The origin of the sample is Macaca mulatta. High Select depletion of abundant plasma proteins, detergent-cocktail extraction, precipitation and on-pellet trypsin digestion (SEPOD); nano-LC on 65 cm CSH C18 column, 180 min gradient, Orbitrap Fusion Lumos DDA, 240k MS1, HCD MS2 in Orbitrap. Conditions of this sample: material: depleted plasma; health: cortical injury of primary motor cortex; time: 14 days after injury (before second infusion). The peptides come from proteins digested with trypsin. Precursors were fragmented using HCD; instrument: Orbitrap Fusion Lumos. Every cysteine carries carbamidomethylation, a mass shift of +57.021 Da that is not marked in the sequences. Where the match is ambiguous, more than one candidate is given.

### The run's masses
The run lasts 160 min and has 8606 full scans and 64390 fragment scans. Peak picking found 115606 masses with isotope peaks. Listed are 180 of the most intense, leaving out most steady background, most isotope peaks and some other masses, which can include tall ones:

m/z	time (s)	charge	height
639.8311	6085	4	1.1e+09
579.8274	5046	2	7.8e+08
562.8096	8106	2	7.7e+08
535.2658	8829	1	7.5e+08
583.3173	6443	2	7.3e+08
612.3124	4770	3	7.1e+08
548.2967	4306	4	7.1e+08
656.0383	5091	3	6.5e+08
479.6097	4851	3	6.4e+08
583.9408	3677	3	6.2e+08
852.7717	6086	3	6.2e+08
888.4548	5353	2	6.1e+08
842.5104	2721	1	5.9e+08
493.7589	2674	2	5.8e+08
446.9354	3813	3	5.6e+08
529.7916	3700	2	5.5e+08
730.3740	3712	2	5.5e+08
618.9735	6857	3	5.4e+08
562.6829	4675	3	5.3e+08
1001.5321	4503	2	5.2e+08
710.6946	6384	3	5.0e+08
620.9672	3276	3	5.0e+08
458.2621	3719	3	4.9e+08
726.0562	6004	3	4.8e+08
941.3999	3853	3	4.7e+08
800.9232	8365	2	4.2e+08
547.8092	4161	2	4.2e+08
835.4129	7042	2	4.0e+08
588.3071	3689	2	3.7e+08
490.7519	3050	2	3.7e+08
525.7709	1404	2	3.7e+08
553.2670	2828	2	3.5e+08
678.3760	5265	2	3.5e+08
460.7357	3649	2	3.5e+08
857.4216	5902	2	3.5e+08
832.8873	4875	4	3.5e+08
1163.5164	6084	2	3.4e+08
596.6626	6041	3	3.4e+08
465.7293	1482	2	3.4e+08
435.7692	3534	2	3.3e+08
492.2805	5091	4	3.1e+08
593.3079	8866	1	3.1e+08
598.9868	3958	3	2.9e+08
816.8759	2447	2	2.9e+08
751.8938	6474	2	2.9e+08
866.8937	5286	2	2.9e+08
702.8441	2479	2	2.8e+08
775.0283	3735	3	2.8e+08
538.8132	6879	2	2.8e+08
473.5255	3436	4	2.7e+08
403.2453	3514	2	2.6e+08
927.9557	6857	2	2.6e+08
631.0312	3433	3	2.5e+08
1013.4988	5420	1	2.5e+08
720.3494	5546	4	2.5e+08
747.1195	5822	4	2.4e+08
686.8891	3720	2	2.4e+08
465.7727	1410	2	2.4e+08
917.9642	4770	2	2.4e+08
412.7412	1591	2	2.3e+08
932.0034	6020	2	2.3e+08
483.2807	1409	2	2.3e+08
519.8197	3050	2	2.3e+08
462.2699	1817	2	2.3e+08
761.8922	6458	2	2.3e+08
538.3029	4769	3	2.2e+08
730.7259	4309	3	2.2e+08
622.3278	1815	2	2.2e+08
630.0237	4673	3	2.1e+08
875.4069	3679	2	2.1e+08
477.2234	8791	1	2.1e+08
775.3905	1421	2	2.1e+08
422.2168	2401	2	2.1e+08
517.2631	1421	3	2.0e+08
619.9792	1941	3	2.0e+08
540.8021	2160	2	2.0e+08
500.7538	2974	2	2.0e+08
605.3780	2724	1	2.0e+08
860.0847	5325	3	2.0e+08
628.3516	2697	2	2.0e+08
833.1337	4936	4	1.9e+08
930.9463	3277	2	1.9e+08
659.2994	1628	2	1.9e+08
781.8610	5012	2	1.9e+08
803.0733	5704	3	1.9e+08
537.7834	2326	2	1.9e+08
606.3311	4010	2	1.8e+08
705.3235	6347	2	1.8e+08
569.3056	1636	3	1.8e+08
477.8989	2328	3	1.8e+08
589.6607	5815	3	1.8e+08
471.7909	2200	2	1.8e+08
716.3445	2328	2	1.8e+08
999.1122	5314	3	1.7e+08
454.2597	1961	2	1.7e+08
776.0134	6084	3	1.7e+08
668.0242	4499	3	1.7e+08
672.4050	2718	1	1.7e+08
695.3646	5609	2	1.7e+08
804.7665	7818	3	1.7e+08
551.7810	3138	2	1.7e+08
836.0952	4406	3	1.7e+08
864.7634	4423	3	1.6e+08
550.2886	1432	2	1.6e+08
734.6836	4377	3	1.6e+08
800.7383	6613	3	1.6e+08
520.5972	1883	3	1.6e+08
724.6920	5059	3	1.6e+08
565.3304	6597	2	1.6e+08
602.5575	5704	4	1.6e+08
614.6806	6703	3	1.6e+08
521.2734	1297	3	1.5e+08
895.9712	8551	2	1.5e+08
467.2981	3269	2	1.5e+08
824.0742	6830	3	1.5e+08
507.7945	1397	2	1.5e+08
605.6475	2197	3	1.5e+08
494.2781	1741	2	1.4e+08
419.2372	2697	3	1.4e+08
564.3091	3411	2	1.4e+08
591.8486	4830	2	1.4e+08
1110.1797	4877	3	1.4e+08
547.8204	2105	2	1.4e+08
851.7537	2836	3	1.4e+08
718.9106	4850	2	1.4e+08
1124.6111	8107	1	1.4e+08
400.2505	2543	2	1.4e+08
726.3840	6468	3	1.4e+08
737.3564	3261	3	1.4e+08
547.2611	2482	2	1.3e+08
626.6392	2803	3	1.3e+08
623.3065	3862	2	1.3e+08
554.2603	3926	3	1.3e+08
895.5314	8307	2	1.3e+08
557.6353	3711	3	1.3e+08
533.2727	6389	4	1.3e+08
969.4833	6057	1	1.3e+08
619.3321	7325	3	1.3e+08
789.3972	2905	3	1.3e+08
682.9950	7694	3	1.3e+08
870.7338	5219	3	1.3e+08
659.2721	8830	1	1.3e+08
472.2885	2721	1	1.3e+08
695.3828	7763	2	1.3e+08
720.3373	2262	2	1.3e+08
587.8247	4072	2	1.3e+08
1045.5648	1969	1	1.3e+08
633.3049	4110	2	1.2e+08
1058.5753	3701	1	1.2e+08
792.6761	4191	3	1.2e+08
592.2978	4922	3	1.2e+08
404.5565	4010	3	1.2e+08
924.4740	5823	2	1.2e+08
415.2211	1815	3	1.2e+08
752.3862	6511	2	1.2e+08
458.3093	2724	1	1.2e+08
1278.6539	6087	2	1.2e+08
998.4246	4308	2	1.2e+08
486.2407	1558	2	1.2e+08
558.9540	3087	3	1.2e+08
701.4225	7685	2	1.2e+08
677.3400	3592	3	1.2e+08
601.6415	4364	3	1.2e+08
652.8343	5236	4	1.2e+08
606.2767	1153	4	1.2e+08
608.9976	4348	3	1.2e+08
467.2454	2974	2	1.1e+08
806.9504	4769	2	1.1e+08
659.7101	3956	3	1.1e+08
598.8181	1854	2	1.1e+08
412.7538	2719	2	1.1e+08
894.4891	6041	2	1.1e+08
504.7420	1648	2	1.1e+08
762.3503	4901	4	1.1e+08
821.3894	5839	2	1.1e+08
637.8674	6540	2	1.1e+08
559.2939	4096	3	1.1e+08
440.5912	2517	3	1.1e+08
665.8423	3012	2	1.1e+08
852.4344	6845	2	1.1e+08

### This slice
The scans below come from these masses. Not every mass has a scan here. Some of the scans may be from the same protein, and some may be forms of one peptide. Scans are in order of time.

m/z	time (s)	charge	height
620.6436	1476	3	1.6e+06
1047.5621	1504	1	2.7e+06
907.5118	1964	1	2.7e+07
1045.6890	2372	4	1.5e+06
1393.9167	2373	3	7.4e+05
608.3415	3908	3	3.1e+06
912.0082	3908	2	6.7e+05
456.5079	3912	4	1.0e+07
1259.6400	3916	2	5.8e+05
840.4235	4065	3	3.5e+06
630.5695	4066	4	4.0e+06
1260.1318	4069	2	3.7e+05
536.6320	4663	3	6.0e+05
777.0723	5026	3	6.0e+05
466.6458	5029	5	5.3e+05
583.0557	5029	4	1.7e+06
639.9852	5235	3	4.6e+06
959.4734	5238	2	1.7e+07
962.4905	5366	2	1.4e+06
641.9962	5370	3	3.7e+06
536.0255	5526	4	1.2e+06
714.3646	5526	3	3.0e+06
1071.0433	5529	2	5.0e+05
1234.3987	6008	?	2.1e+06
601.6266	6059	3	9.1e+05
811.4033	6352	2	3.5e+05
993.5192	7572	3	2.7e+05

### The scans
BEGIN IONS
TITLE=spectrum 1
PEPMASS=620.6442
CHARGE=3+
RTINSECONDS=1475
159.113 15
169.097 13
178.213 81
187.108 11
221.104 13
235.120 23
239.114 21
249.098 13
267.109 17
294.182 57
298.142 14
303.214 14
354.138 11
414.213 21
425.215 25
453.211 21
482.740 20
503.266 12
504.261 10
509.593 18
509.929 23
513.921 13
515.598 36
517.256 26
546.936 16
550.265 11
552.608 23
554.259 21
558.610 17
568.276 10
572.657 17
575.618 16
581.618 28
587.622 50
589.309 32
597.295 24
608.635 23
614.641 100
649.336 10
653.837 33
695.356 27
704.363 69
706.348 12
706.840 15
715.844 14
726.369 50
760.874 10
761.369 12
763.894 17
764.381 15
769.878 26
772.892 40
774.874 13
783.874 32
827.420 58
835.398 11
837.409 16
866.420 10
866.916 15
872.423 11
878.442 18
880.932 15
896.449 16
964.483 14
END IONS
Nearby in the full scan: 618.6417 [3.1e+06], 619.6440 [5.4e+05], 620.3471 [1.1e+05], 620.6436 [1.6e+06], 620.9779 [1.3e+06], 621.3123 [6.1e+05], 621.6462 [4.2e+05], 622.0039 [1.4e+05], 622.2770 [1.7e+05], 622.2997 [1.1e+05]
Sequence: VSEHTLGTAHTHSAHFK
Probability: 0.99
Source protein: Amine oxidase (AOC3, A0A1D5RHN2)
Fragment assignments: 159.113 a2, 169.097 b2-H2O, 187.108 b2, 221.104 int. HT-H2O, 239.114 int. HT, 249.098 int. EH-H2O, 267.109 int. EH, 294.182 y2, 298.142 b3-H2O, 414.213 y7++, 425.215 a4, 453.211 b4, 482.740 y8++, 515.598 y14+++, 517.256 b10++, 554.259 b5, 558.610 y15+++, 587.622 y16+++, 589.309 y5, 597.295 y11++, 614.641 prec-H2O+++, 649.336 b6-H2O, 653.837 y12++, 695.356 y13-H2O++, 704.363 y13++, 706.348 b7-H2O, 726.369 y6, 763.894 y14-H2O++, 764.381 y14-NH3++, 772.892 y14++, 774.874 b15-H2O++, 783.874 b15++, 827.420 y7, 837.409 y15++, 872.423 y16-NH3++, 878.442 b9-H2O, 880.932 y16++, 896.449 b9, 964.483 y8

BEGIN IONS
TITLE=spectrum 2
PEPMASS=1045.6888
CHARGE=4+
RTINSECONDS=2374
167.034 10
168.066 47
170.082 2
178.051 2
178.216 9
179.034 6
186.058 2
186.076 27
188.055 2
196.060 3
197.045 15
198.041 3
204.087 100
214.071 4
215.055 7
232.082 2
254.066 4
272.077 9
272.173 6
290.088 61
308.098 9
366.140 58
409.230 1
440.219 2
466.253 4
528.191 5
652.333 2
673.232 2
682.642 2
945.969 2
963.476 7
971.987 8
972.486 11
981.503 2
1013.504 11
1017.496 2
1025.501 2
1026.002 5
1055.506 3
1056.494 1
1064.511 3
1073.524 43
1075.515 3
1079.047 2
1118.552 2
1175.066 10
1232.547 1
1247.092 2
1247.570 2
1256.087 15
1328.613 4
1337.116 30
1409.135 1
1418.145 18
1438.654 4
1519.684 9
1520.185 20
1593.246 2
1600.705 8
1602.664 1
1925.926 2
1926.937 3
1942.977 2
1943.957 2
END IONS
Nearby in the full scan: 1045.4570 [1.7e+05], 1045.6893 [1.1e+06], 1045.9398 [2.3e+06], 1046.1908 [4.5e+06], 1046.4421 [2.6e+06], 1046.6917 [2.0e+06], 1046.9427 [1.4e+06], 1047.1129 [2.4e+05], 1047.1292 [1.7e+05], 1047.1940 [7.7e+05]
Sequence: YLYLASN[+2236.7623]HSNKWGHPR
Probability: 0.90
Source protein: Amine oxidase (AOC3, A0A1D5RHN2)
Fragment assignments: 168.066 ox HexNAc-2H2O, 186.076 ox HexNAc-H2O, 204.087 ox HexNAc, 272.173 y2, 290.088 ox NeuGc-H2O, 308.098 ox NeuGc, 366.140 ox HexHexNAc, 409.230 y3, 440.219 b3, 466.253 y4, 528.191 ox Hex2HexNAc, 652.333 y5, 971.987 Y0++, 972.486 Y0++ M+1, 981.503 y8, 1073.524 Y1++, 1175.066 Y2++, 1256.087 Y3++, 1337.116 Y4++, 1418.145 Y5++, 1942.977 Y0

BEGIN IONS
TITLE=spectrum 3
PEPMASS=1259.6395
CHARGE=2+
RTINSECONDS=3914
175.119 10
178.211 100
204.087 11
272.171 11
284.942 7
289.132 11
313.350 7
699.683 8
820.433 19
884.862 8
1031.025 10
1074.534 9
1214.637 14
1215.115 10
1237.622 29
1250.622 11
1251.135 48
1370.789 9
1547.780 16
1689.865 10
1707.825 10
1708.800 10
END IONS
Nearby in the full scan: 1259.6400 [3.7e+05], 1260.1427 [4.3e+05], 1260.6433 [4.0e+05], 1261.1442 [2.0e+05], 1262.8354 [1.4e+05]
Sequence: AVCKPVRCPAPVSFENGIYTPR
Probability: 0.60
Source protein: Complement C2 (EGK_14737, A0A8J8XKY4), if the peptide is right
Fragment assignments: 175.119 y1, 272.171 y2, 820.433 y7, 1215.115 y21-H2O++, 1250.622 prec-H2O++, 1251.135 prec-NH3++, 1547.780 y14, 1707.825 y15

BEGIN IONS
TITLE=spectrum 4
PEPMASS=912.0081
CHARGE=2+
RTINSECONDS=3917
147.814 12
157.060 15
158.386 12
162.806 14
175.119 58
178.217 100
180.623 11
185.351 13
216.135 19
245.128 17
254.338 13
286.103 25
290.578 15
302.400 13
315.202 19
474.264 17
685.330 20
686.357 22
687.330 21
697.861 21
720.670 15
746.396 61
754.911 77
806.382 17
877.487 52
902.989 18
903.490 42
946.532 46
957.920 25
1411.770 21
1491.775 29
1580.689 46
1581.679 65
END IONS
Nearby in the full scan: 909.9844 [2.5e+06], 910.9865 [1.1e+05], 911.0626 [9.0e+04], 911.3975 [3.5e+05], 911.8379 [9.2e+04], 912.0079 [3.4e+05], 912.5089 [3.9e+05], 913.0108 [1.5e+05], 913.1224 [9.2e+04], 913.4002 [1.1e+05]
Sequence: SKVPPPRDFHINLFR
Probability: 0.90
Source protein: Complement C2 (EGK_14737, A0A8J8XKY4)
Fragment assignments: 175.119 y1, 216.135 b2, 315.202 b3, 686.357 b12-NH3++, 697.861 y11-NH3++, 746.396 y12-NH3++, 754.911 y12++, 877.487 b8, 902.989 prec-H2O++, 903.490 prec-NH3++, 946.532 y7, 1411.770 y11, 1491.775 y12-NH3

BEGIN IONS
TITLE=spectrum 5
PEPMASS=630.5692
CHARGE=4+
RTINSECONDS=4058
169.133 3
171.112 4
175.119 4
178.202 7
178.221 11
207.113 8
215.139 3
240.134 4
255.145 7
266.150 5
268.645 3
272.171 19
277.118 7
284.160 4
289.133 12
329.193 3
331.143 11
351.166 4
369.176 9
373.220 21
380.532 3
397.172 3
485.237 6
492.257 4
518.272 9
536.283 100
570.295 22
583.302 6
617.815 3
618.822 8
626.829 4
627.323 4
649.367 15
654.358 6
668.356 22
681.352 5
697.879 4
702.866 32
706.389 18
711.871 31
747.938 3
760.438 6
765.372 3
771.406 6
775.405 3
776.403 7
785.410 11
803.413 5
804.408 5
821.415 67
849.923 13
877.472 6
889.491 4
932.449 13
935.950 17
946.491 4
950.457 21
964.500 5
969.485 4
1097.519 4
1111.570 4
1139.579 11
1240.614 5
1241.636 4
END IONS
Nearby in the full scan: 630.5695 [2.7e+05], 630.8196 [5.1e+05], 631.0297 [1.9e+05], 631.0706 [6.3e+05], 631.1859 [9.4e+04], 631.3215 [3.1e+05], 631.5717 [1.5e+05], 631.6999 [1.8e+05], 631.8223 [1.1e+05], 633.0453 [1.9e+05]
Sequence: AVCKPVRCPAPVSFEN[+0.9840]GIYTPR
Probability: 0.99
Source protein: Complement C2 (EGK_14737, A0A8J8XKY4)
Fragment assignments: 171.112 b2, 175.119 y1, 255.145 y2-NH3, 266.150 int. PAP, 268.645 y4++, 272.171 y2, 277.118 int. FE, 284.160 int. PVS, 289.133 int. CK, 331.143 b3, 373.220 y3, 380.532 b10+++, 518.272 y4-H2O, 536.283 y4, 570.295 b10++, 618.822 b11++, 649.367 y5, 668.356 b12++, 681.352 int. PVRCPA, 702.866 b13-H2O++, 706.389 y6, 711.871 b13++, 776.403 b14-H2O++, 785.410 b14++, 821.415 y7, 849.923 b15++, 932.449 y8-H2O, 935.950 b17++, 950.457 y8, 1097.519 y9, 1139.579 b10

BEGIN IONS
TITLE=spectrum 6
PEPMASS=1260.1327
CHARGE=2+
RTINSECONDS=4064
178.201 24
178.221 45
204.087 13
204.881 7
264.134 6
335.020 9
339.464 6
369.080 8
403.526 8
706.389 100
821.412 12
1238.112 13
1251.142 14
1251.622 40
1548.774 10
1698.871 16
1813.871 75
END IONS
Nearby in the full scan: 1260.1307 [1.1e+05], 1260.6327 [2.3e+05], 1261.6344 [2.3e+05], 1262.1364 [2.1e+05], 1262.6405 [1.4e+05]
Sequence: AVCKPVRCPAPVSFEN[+0.9840]GIYTPR
Probability: 0.60
Source protein: Complement C2 (EGK_14737, A0A8J8XKY4), if the peptide is right
Fragment assignments: 706.389 y6, 821.412 y7, 1251.142 prec-H2O++, 1251.622 prec-NH3++, 1548.774 y14, 1813.871 b16

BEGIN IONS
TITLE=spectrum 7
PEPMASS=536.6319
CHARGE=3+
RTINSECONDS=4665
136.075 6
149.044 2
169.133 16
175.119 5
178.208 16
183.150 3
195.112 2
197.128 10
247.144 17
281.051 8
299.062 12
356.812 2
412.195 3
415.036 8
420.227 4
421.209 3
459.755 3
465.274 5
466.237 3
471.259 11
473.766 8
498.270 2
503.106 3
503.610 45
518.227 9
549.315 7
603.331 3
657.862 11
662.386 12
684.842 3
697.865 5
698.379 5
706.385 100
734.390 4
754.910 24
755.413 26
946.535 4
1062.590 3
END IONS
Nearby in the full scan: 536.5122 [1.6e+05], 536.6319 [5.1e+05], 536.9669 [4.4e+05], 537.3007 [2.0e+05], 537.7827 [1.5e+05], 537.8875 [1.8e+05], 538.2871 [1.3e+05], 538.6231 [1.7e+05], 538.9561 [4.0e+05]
Compared with scan 4, the neutral mass is about 215.13 Da lighter. Recurring here: scan 4's y1, y7 and y12++.
Sequence: VPPPRDFHINLFR
Probability: 0.99
Source protein: Complement C2 (EGK_14737, A0A8J8XKY4)
Fragment assignments: 169.133 a2, 175.119 y1, 195.112 int. PP, 197.128 b2, 471.259 y11+++, 473.766 y7++, 503.610 y12+++, 549.315 y4, 657.862 y10++, 697.865 y11-NH3++, 706.385 y11++, 754.910 y12++, 755.413 y12++ M+1, 946.535 y7

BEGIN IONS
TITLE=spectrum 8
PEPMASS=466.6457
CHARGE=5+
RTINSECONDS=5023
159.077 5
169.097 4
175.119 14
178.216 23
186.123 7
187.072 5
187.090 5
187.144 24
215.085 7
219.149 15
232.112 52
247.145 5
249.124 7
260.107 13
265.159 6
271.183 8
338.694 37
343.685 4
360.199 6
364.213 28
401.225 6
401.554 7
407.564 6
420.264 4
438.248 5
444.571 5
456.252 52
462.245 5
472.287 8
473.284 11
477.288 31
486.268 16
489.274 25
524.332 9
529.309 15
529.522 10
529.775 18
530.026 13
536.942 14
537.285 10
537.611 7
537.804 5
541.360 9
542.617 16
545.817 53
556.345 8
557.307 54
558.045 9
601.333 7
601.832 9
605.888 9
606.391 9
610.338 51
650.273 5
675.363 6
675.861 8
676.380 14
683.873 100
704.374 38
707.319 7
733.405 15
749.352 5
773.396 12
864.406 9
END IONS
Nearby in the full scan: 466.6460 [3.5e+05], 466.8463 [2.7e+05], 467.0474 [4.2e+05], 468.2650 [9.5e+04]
Sequence: TIRDAFCVFEHNQGLPLRR
Probability: 0.99
Source protein: Amine oxidase (AOC3, A0A1D5RHN2)
Fragment assignments: 159.077 int. DA-CO, 175.119 y1, 186.123 b3++, 187.072 int. DA, 187.144 a2, 219.149 int. VF-CO, 232.112 int. CV-CO, 247.145 int. VF, 260.107 int. CV, 271.183 y4++, 343.685 b6-H2O++, 364.213 y9+++, 420.264 y7++, 456.252 y11+++, 477.288 y8++, 486.268 b4, 489.274 y12+++, 524.332 y4-NH3, 529.309 a5, 541.360 y4, 542.617 y13+++, 545.817 y9++, 557.307 b5, 601.333 y10-H2O++, 601.832 y10-H2O++ M+1, 610.338 y10++, 675.363 y11-NH3++, 675.861 y11-NH3++ M+1, 676.380 a6, 683.873 y11++, 704.374 b6, 733.405 y12++, 864.406 b7

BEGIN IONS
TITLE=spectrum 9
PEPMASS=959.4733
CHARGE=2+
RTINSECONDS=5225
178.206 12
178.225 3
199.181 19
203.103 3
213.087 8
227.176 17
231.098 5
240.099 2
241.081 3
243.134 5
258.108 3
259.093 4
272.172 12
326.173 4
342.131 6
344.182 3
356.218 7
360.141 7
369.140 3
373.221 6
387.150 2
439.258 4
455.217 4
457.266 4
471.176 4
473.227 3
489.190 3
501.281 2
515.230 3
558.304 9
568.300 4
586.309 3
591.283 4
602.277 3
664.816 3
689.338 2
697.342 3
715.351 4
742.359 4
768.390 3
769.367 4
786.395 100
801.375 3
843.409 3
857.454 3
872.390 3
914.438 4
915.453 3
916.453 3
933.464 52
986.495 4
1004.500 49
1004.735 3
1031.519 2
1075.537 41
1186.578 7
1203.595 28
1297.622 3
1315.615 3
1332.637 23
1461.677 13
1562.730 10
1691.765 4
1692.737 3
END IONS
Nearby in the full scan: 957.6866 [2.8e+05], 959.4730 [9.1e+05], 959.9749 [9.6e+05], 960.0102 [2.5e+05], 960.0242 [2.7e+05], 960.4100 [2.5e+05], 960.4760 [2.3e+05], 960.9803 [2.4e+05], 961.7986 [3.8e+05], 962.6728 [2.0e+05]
Sequence: LLETEEQAAFPMGGATPR
Probability: 0.99
Source protein: Amine oxidase (AOC3, A0A1D5RHN2)
Fragment assignments: 199.181 a2, 203.103 int. ET-CO, 213.087 int. ET-H2O, 227.176 b2, 231.098 int. ET, 240.099 int. EQ-H2O, 241.081 int. EE-H2O, 243.134 int. LE, 258.108 int. EQ, 259.093 int. EE, 272.172 y2, 326.173 int. LET-H2O, 342.131 int. ETE-H2O, 344.182 int. LET, 356.218 b3, 360.141 int. ETE, 369.140 int. EEQ-H2O, 373.221 y3, 387.150 int. EEQ, 439.258 b4-H2O, 457.266 b4, 473.227 int. LETE, 501.281 y5, 515.230 int. PMGGAT, 558.304 y6, 568.300 b5-H2O, 586.309 b5, 689.338 y7, 697.342 b6-H2O, 715.351 b6, 768.390 y8-H2O, 769.367 y8-NH3, 786.395 y8, 843.409 b7, 915.453 y9-H2O, 916.453 y9-H2O M+1, 933.464 y9, 986.495 y10-H2O, 1004.500 y10, 1075.537 y11, 1186.578 y12-NH3, 1203.595 y12, 1315.615 y13-NH3, 1332.637 y13, 1461.677 y14, 1562.730 y15, 1691.765 y16

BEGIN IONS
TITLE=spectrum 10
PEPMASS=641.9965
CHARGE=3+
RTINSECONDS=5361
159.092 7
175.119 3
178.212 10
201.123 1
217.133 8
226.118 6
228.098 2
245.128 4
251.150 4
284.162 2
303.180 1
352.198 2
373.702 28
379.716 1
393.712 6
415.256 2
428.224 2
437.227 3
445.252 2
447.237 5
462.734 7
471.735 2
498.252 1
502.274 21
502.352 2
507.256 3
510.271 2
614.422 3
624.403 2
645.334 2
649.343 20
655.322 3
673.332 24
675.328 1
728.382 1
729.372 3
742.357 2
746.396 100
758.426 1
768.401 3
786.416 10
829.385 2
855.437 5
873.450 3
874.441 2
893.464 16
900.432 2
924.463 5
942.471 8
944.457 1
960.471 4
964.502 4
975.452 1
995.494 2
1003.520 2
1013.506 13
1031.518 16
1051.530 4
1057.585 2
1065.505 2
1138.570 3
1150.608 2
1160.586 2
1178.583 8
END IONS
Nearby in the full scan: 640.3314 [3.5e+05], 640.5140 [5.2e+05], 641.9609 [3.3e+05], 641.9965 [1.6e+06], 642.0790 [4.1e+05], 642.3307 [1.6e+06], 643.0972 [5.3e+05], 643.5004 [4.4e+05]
Sequence: LHTTGYISSAFPFGAAQR
Probability: 0.99
Source protein: Amine oxidase (AOC3, A0A1D5RHN2)
Fragment assignments: 175.119 y1, 201.123 int. IS, 217.133 int. FP-CO, 245.128 int. FP, 251.150 b2, 303.180 y2, 352.198 b3, 373.702 y7++, 393.712 b7++, 428.224 y4-NH3, 437.227 b8++, 445.252 y4, 447.237 y8++, 471.735 b9-H2O++, 502.274 y5, 507.256 b10-H2O++, 510.271 b5, 645.334 a6, 649.343 y6, 655.322 b6-H2O, 673.332 b6, 729.372 y7-NH3, 746.396 y7, 758.426 a7, 768.401 b7-H2O, 786.416 b7, 855.437 b8-H2O, 873.450 b8, 893.464 y8, 942.471 b9-H2O, 960.471 b9, 964.502 y9, 1003.520 a10, 1013.506 b10-H2O, 1031.518 b10, 1051.530 y10, 1138.570 y11, 1160.586 b11-H2O, 1178.583 b11

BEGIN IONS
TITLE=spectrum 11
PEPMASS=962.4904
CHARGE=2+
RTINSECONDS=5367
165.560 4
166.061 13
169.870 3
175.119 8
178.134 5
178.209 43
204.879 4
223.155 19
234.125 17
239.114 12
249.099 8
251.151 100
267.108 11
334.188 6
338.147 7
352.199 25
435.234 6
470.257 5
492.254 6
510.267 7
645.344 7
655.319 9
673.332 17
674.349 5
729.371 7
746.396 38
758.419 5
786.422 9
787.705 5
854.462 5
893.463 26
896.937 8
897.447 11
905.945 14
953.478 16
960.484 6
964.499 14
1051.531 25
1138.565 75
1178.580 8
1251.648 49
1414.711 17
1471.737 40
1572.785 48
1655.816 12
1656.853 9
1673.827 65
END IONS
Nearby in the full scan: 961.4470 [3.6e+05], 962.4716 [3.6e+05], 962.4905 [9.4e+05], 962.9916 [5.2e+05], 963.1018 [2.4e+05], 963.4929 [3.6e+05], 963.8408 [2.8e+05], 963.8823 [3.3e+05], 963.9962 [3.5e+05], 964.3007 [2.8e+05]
The same neutral mass as scan 10, at another charge and at about the same time. The peaks in common include that scan's b9, b11, y1, y7, y8, y9, y10 and y11.
Sequence: LHTTGYISSAFPFGAAQR
Probability: 0.99
Source protein: Amine oxidase (AOC3, A0A1D5RHN2)
Fragment assignments: 175.119 y1, 223.155 a2, 239.114 int. HT, 251.151 b2, 334.188 b3-H2O, 352.199 b3, 435.234 b4-H2O, 492.254 b5-H2O, 510.267 b5, 655.319 b6-H2O, 673.332 b6, 729.371 y7-NH3, 746.396 y7, 758.419 a7, 786.422 b7, 893.463 y8, 896.937 y17-H2O++, 905.945 y17++, 953.478 prec-H2O++, 960.484 b9, 964.499 y9, 1051.531 y10, 1138.565 y11, 1178.580 b11, 1251.648 y12, 1414.711 y13, 1471.737 y14, 1572.785 y15, 1655.816 y16-H2O, 1673.827 y16

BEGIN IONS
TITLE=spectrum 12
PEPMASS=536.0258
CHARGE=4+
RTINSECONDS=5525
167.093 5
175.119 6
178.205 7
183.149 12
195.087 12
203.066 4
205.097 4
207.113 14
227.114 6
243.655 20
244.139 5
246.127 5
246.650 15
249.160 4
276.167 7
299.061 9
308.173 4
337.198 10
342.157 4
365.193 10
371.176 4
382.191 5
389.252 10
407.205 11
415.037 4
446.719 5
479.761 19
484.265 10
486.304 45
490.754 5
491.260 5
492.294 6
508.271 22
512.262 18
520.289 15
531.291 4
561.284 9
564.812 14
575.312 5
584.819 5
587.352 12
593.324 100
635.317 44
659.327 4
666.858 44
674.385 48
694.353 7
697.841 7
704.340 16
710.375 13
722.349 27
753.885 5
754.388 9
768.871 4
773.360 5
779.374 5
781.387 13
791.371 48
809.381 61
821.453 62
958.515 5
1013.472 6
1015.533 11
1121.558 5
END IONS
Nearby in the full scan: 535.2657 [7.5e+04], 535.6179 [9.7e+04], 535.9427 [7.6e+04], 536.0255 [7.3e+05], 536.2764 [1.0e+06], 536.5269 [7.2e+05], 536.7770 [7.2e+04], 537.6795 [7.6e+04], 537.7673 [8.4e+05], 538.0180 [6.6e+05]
Sequence: SRYIDSSFGLGHFSTPLTR
Probability: 0.99
Source protein: Amine oxidase (AOC3, A0A1D5RHN2)
Fragment assignments: 167.093 int. GH-CO, 175.119 y1, 195.087 int. GH, 203.066 int. DS, 205.097 int. FG, 227.114 b2-NH3, 243.655 y4++, 244.139 b2, 276.167 y2, 308.173 int. LGH, 342.157 int. GHF, 365.193 int. GLGH, 389.252 y3, 407.205 b3, 479.761 y8++, 486.304 y4, 492.294 a4, 508.271 y9++, 520.289 b4, 564.812 y10++, 587.352 y5, 593.324 y11++, 635.317 b5, 666.858 y12++, 674.385 y6, 694.353 a6, 704.340 b6-H2O, 710.375 y13++, 722.349 b6, 753.885 y14++, 754.388 y14++ M+1, 768.871 b14-H2O++, 781.387 a7, 791.371 b7-H2O, 809.381 b7, 821.453 y7, 958.515 y8, 1013.472 b9, 1015.533 y9

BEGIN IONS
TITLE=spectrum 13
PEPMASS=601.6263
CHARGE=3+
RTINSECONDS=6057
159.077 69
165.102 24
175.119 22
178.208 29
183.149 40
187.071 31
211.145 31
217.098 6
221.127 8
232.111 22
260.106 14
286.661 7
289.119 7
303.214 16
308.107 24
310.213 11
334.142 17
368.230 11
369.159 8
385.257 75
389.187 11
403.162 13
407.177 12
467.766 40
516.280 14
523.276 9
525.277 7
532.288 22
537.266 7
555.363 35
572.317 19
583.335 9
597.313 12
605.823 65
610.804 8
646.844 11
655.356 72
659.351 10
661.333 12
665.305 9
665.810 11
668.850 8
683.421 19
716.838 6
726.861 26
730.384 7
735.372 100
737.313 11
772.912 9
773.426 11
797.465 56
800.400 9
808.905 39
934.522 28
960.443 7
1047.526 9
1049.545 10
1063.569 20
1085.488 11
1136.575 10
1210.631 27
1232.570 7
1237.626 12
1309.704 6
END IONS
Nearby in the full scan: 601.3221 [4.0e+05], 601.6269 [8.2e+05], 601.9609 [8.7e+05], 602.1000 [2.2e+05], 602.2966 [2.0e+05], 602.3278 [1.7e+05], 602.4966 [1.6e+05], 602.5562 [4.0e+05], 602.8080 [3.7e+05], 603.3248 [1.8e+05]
Sequence: DAFCVFEHNQGLPLR
Probability: 0.99
Source protein: Amine oxidase (AOC3, A0A1D5RHN2)
Fragment assignments: 159.077 a2, 175.119 y1, 183.149 int. LP-CO, 187.071 b2, 211.145 int. LP, 232.111 int. CV-CO, 260.106 int. CV, 308.107 int. FC, 334.142 b3, 368.230 y3-NH3, 385.257 y3, 407.177 int. FCV, 467.766 y8++, 523.276 y9-H2O++, 532.288 y9++, 555.363 y5, 597.313 y10-NH3++, 605.823 y10++, 646.844 y11-NH3++, 655.356 y11++, 683.421 y6, 726.861 y12-NH3++, 735.372 y12++, 797.465 y7, 800.400 y13-NH3++, 808.905 y13++, 934.522 y8, 1063.569 y9, 1210.631 y10, 1309.704 y11

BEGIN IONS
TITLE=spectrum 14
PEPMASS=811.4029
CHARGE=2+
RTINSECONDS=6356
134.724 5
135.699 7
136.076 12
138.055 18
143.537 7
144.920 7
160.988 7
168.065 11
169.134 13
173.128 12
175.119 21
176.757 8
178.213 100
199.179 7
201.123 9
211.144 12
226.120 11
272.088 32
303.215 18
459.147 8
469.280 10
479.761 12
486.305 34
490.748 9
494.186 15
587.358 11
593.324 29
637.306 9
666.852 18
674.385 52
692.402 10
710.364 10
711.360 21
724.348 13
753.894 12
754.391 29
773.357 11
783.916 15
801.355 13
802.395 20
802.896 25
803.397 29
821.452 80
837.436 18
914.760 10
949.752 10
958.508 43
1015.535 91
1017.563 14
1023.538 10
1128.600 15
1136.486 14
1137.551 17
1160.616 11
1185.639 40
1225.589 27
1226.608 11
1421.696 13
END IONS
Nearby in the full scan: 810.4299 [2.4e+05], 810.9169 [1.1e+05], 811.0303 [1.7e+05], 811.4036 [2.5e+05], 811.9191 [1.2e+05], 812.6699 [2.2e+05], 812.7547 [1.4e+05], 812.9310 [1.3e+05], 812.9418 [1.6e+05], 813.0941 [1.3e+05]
Against scan 12, the neutral mass is about 519.28 Da lighter. The peaks in common include scan 12's y7, y8, y8++, y9, y11++, y12++, y13++ and y14++. Shifted by that mass: scan 12's b9 to 494.186 (b5 here).
Sequence: DSSFGLGHFSTPLTR
Probability: 0.99
Source protein: Amine oxidase (AOC3, A0A1D5RHN2)
Fragment assignments: 175.119 y1, 211.144 int. PL, 272.088 b3-H2O, 469.280 y4-NH3, 479.761 y8++, 486.305 y4, 494.186 b5, 587.358 y5, 593.324 y11++, 666.852 y12++, 674.385 y6, 710.364 y13++, 724.348 b14++, 753.894 y14++, 773.357 a8, 801.355 b8, 802.395 prec-H2O++, 802.896 prec-NH3++, 803.397 prec-NH3++ M+1, 821.452 y7, 958.508 y8, 1015.535 y9, 1185.639 y11

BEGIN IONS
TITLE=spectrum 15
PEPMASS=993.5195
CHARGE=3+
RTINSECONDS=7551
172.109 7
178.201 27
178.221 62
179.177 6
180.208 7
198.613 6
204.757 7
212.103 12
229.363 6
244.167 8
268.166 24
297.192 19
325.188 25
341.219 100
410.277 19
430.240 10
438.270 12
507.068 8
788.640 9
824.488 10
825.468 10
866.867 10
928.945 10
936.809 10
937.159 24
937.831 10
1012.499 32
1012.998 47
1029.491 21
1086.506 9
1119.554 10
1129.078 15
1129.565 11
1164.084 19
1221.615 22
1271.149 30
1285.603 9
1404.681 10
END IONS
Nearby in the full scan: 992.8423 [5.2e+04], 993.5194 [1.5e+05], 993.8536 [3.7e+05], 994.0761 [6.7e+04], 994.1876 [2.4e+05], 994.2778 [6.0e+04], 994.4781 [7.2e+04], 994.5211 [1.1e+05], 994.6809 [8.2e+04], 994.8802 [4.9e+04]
Sequence: LGPGLVDAAQARPSDNCVFSVELQLPPK
Probability: 0.90
Source protein: Amine oxidase (AOC3, A0A1D5RHN2)
Fragment assignments: 212.103 int. GPG, 244.167 y2, 268.166 b3, 297.192 a4, 325.188 b4, 341.219 y3, 410.277 a5, 438.270 b5, 824.488 y7, 1164.084 y21++, 1221.615 y22++, 1271.149 y23++

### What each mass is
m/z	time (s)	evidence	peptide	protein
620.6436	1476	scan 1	VSEHTLGTAHTHSAHFK	AOC3
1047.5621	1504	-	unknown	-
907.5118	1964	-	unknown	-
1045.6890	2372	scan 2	YLYLASN[+2236.7623]HSNKWGHPR	AOC3
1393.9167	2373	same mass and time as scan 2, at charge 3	YLYLASN[+2236.7623]HSNKWGHPR	AOC3
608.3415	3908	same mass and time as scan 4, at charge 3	SKVPPPRDFHINLFR	Complement C2 (A0A8J8XKY4)
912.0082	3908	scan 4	SKVPPPRDFHINLFR	Complement C2 (A0A8J8XKY4)
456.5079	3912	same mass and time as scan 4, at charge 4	SKVPPPRDFHINLFR	Complement C2 (A0A8J8XKY4)
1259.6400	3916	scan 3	AVCKPVRCPAPVSFENGIYTPR (uncertain)	Complement C2 (A0A8J8XKY4), if the peptide is right
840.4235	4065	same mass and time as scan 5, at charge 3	AVCKPVRCPAPVSFEN[+0.9840]GIYTPR	Complement C2 (A0A8J8XKY4)
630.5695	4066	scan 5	AVCKPVRCPAPVSFEN[+0.9840]GIYTPR	Complement C2 (A0A8J8XKY4)
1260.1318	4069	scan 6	AVCKPVRCPAPVSFEN[+0.9840]GIYTPR (uncertain)	Complement C2 (A0A8J8XKY4), if the peptide is right
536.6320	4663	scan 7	VPPPRDFHINLFR	Complement C2 (A0A8J8XKY4)
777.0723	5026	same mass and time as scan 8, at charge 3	TIRDAFCVFEHNQGLPLRR	AOC3
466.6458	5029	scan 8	TIRDAFCVFEHNQGLPLRR	AOC3
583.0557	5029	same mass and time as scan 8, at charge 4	TIRDAFCVFEHNQGLPLRR	AOC3
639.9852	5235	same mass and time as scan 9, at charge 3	LLETEEQAAFPMGGATPR	AOC3
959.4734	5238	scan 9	LLETEEQAAFPMGGATPR	AOC3
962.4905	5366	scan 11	LHTTGYISSAFPFGAAQR	AOC3
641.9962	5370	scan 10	LHTTGYISSAFPFGAAQR	AOC3
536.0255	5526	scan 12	SRYIDSSFGLGHFSTPLTR	AOC3
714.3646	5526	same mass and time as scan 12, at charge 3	SRYIDSSFGLGHFSTPLTR	AOC3
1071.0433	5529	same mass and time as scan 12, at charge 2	SRYIDSSFGLGHFSTPLTR	AOC3
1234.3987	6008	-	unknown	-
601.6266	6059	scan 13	DAFCVFEHNQGLPLR	AOC3
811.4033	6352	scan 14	DSSFGLGHFSTPLTR	AOC3
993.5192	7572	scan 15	LGPGLVDAAQARPSDNCVFSVELQLPPK	AOC3

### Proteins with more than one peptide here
- Scans 1, 2, 8, 9, 10, 11, 12, 13, 14 and 15: 9 peptides of Amine oxidase (AOC3, A0A1D5RHN2). These scans cover residues 89-116, 392-410, 434-452, 499-516, 521-537 and 578-611 of its 773 residues.
- Scans 4, 5 and 7: 3 peptides of Complement C2 (EGK_14737, A0A8J8XKY4). These scans cover residues 82-103 and 720-734 of its 752 residues. Scans 3 and 6 may belong here too.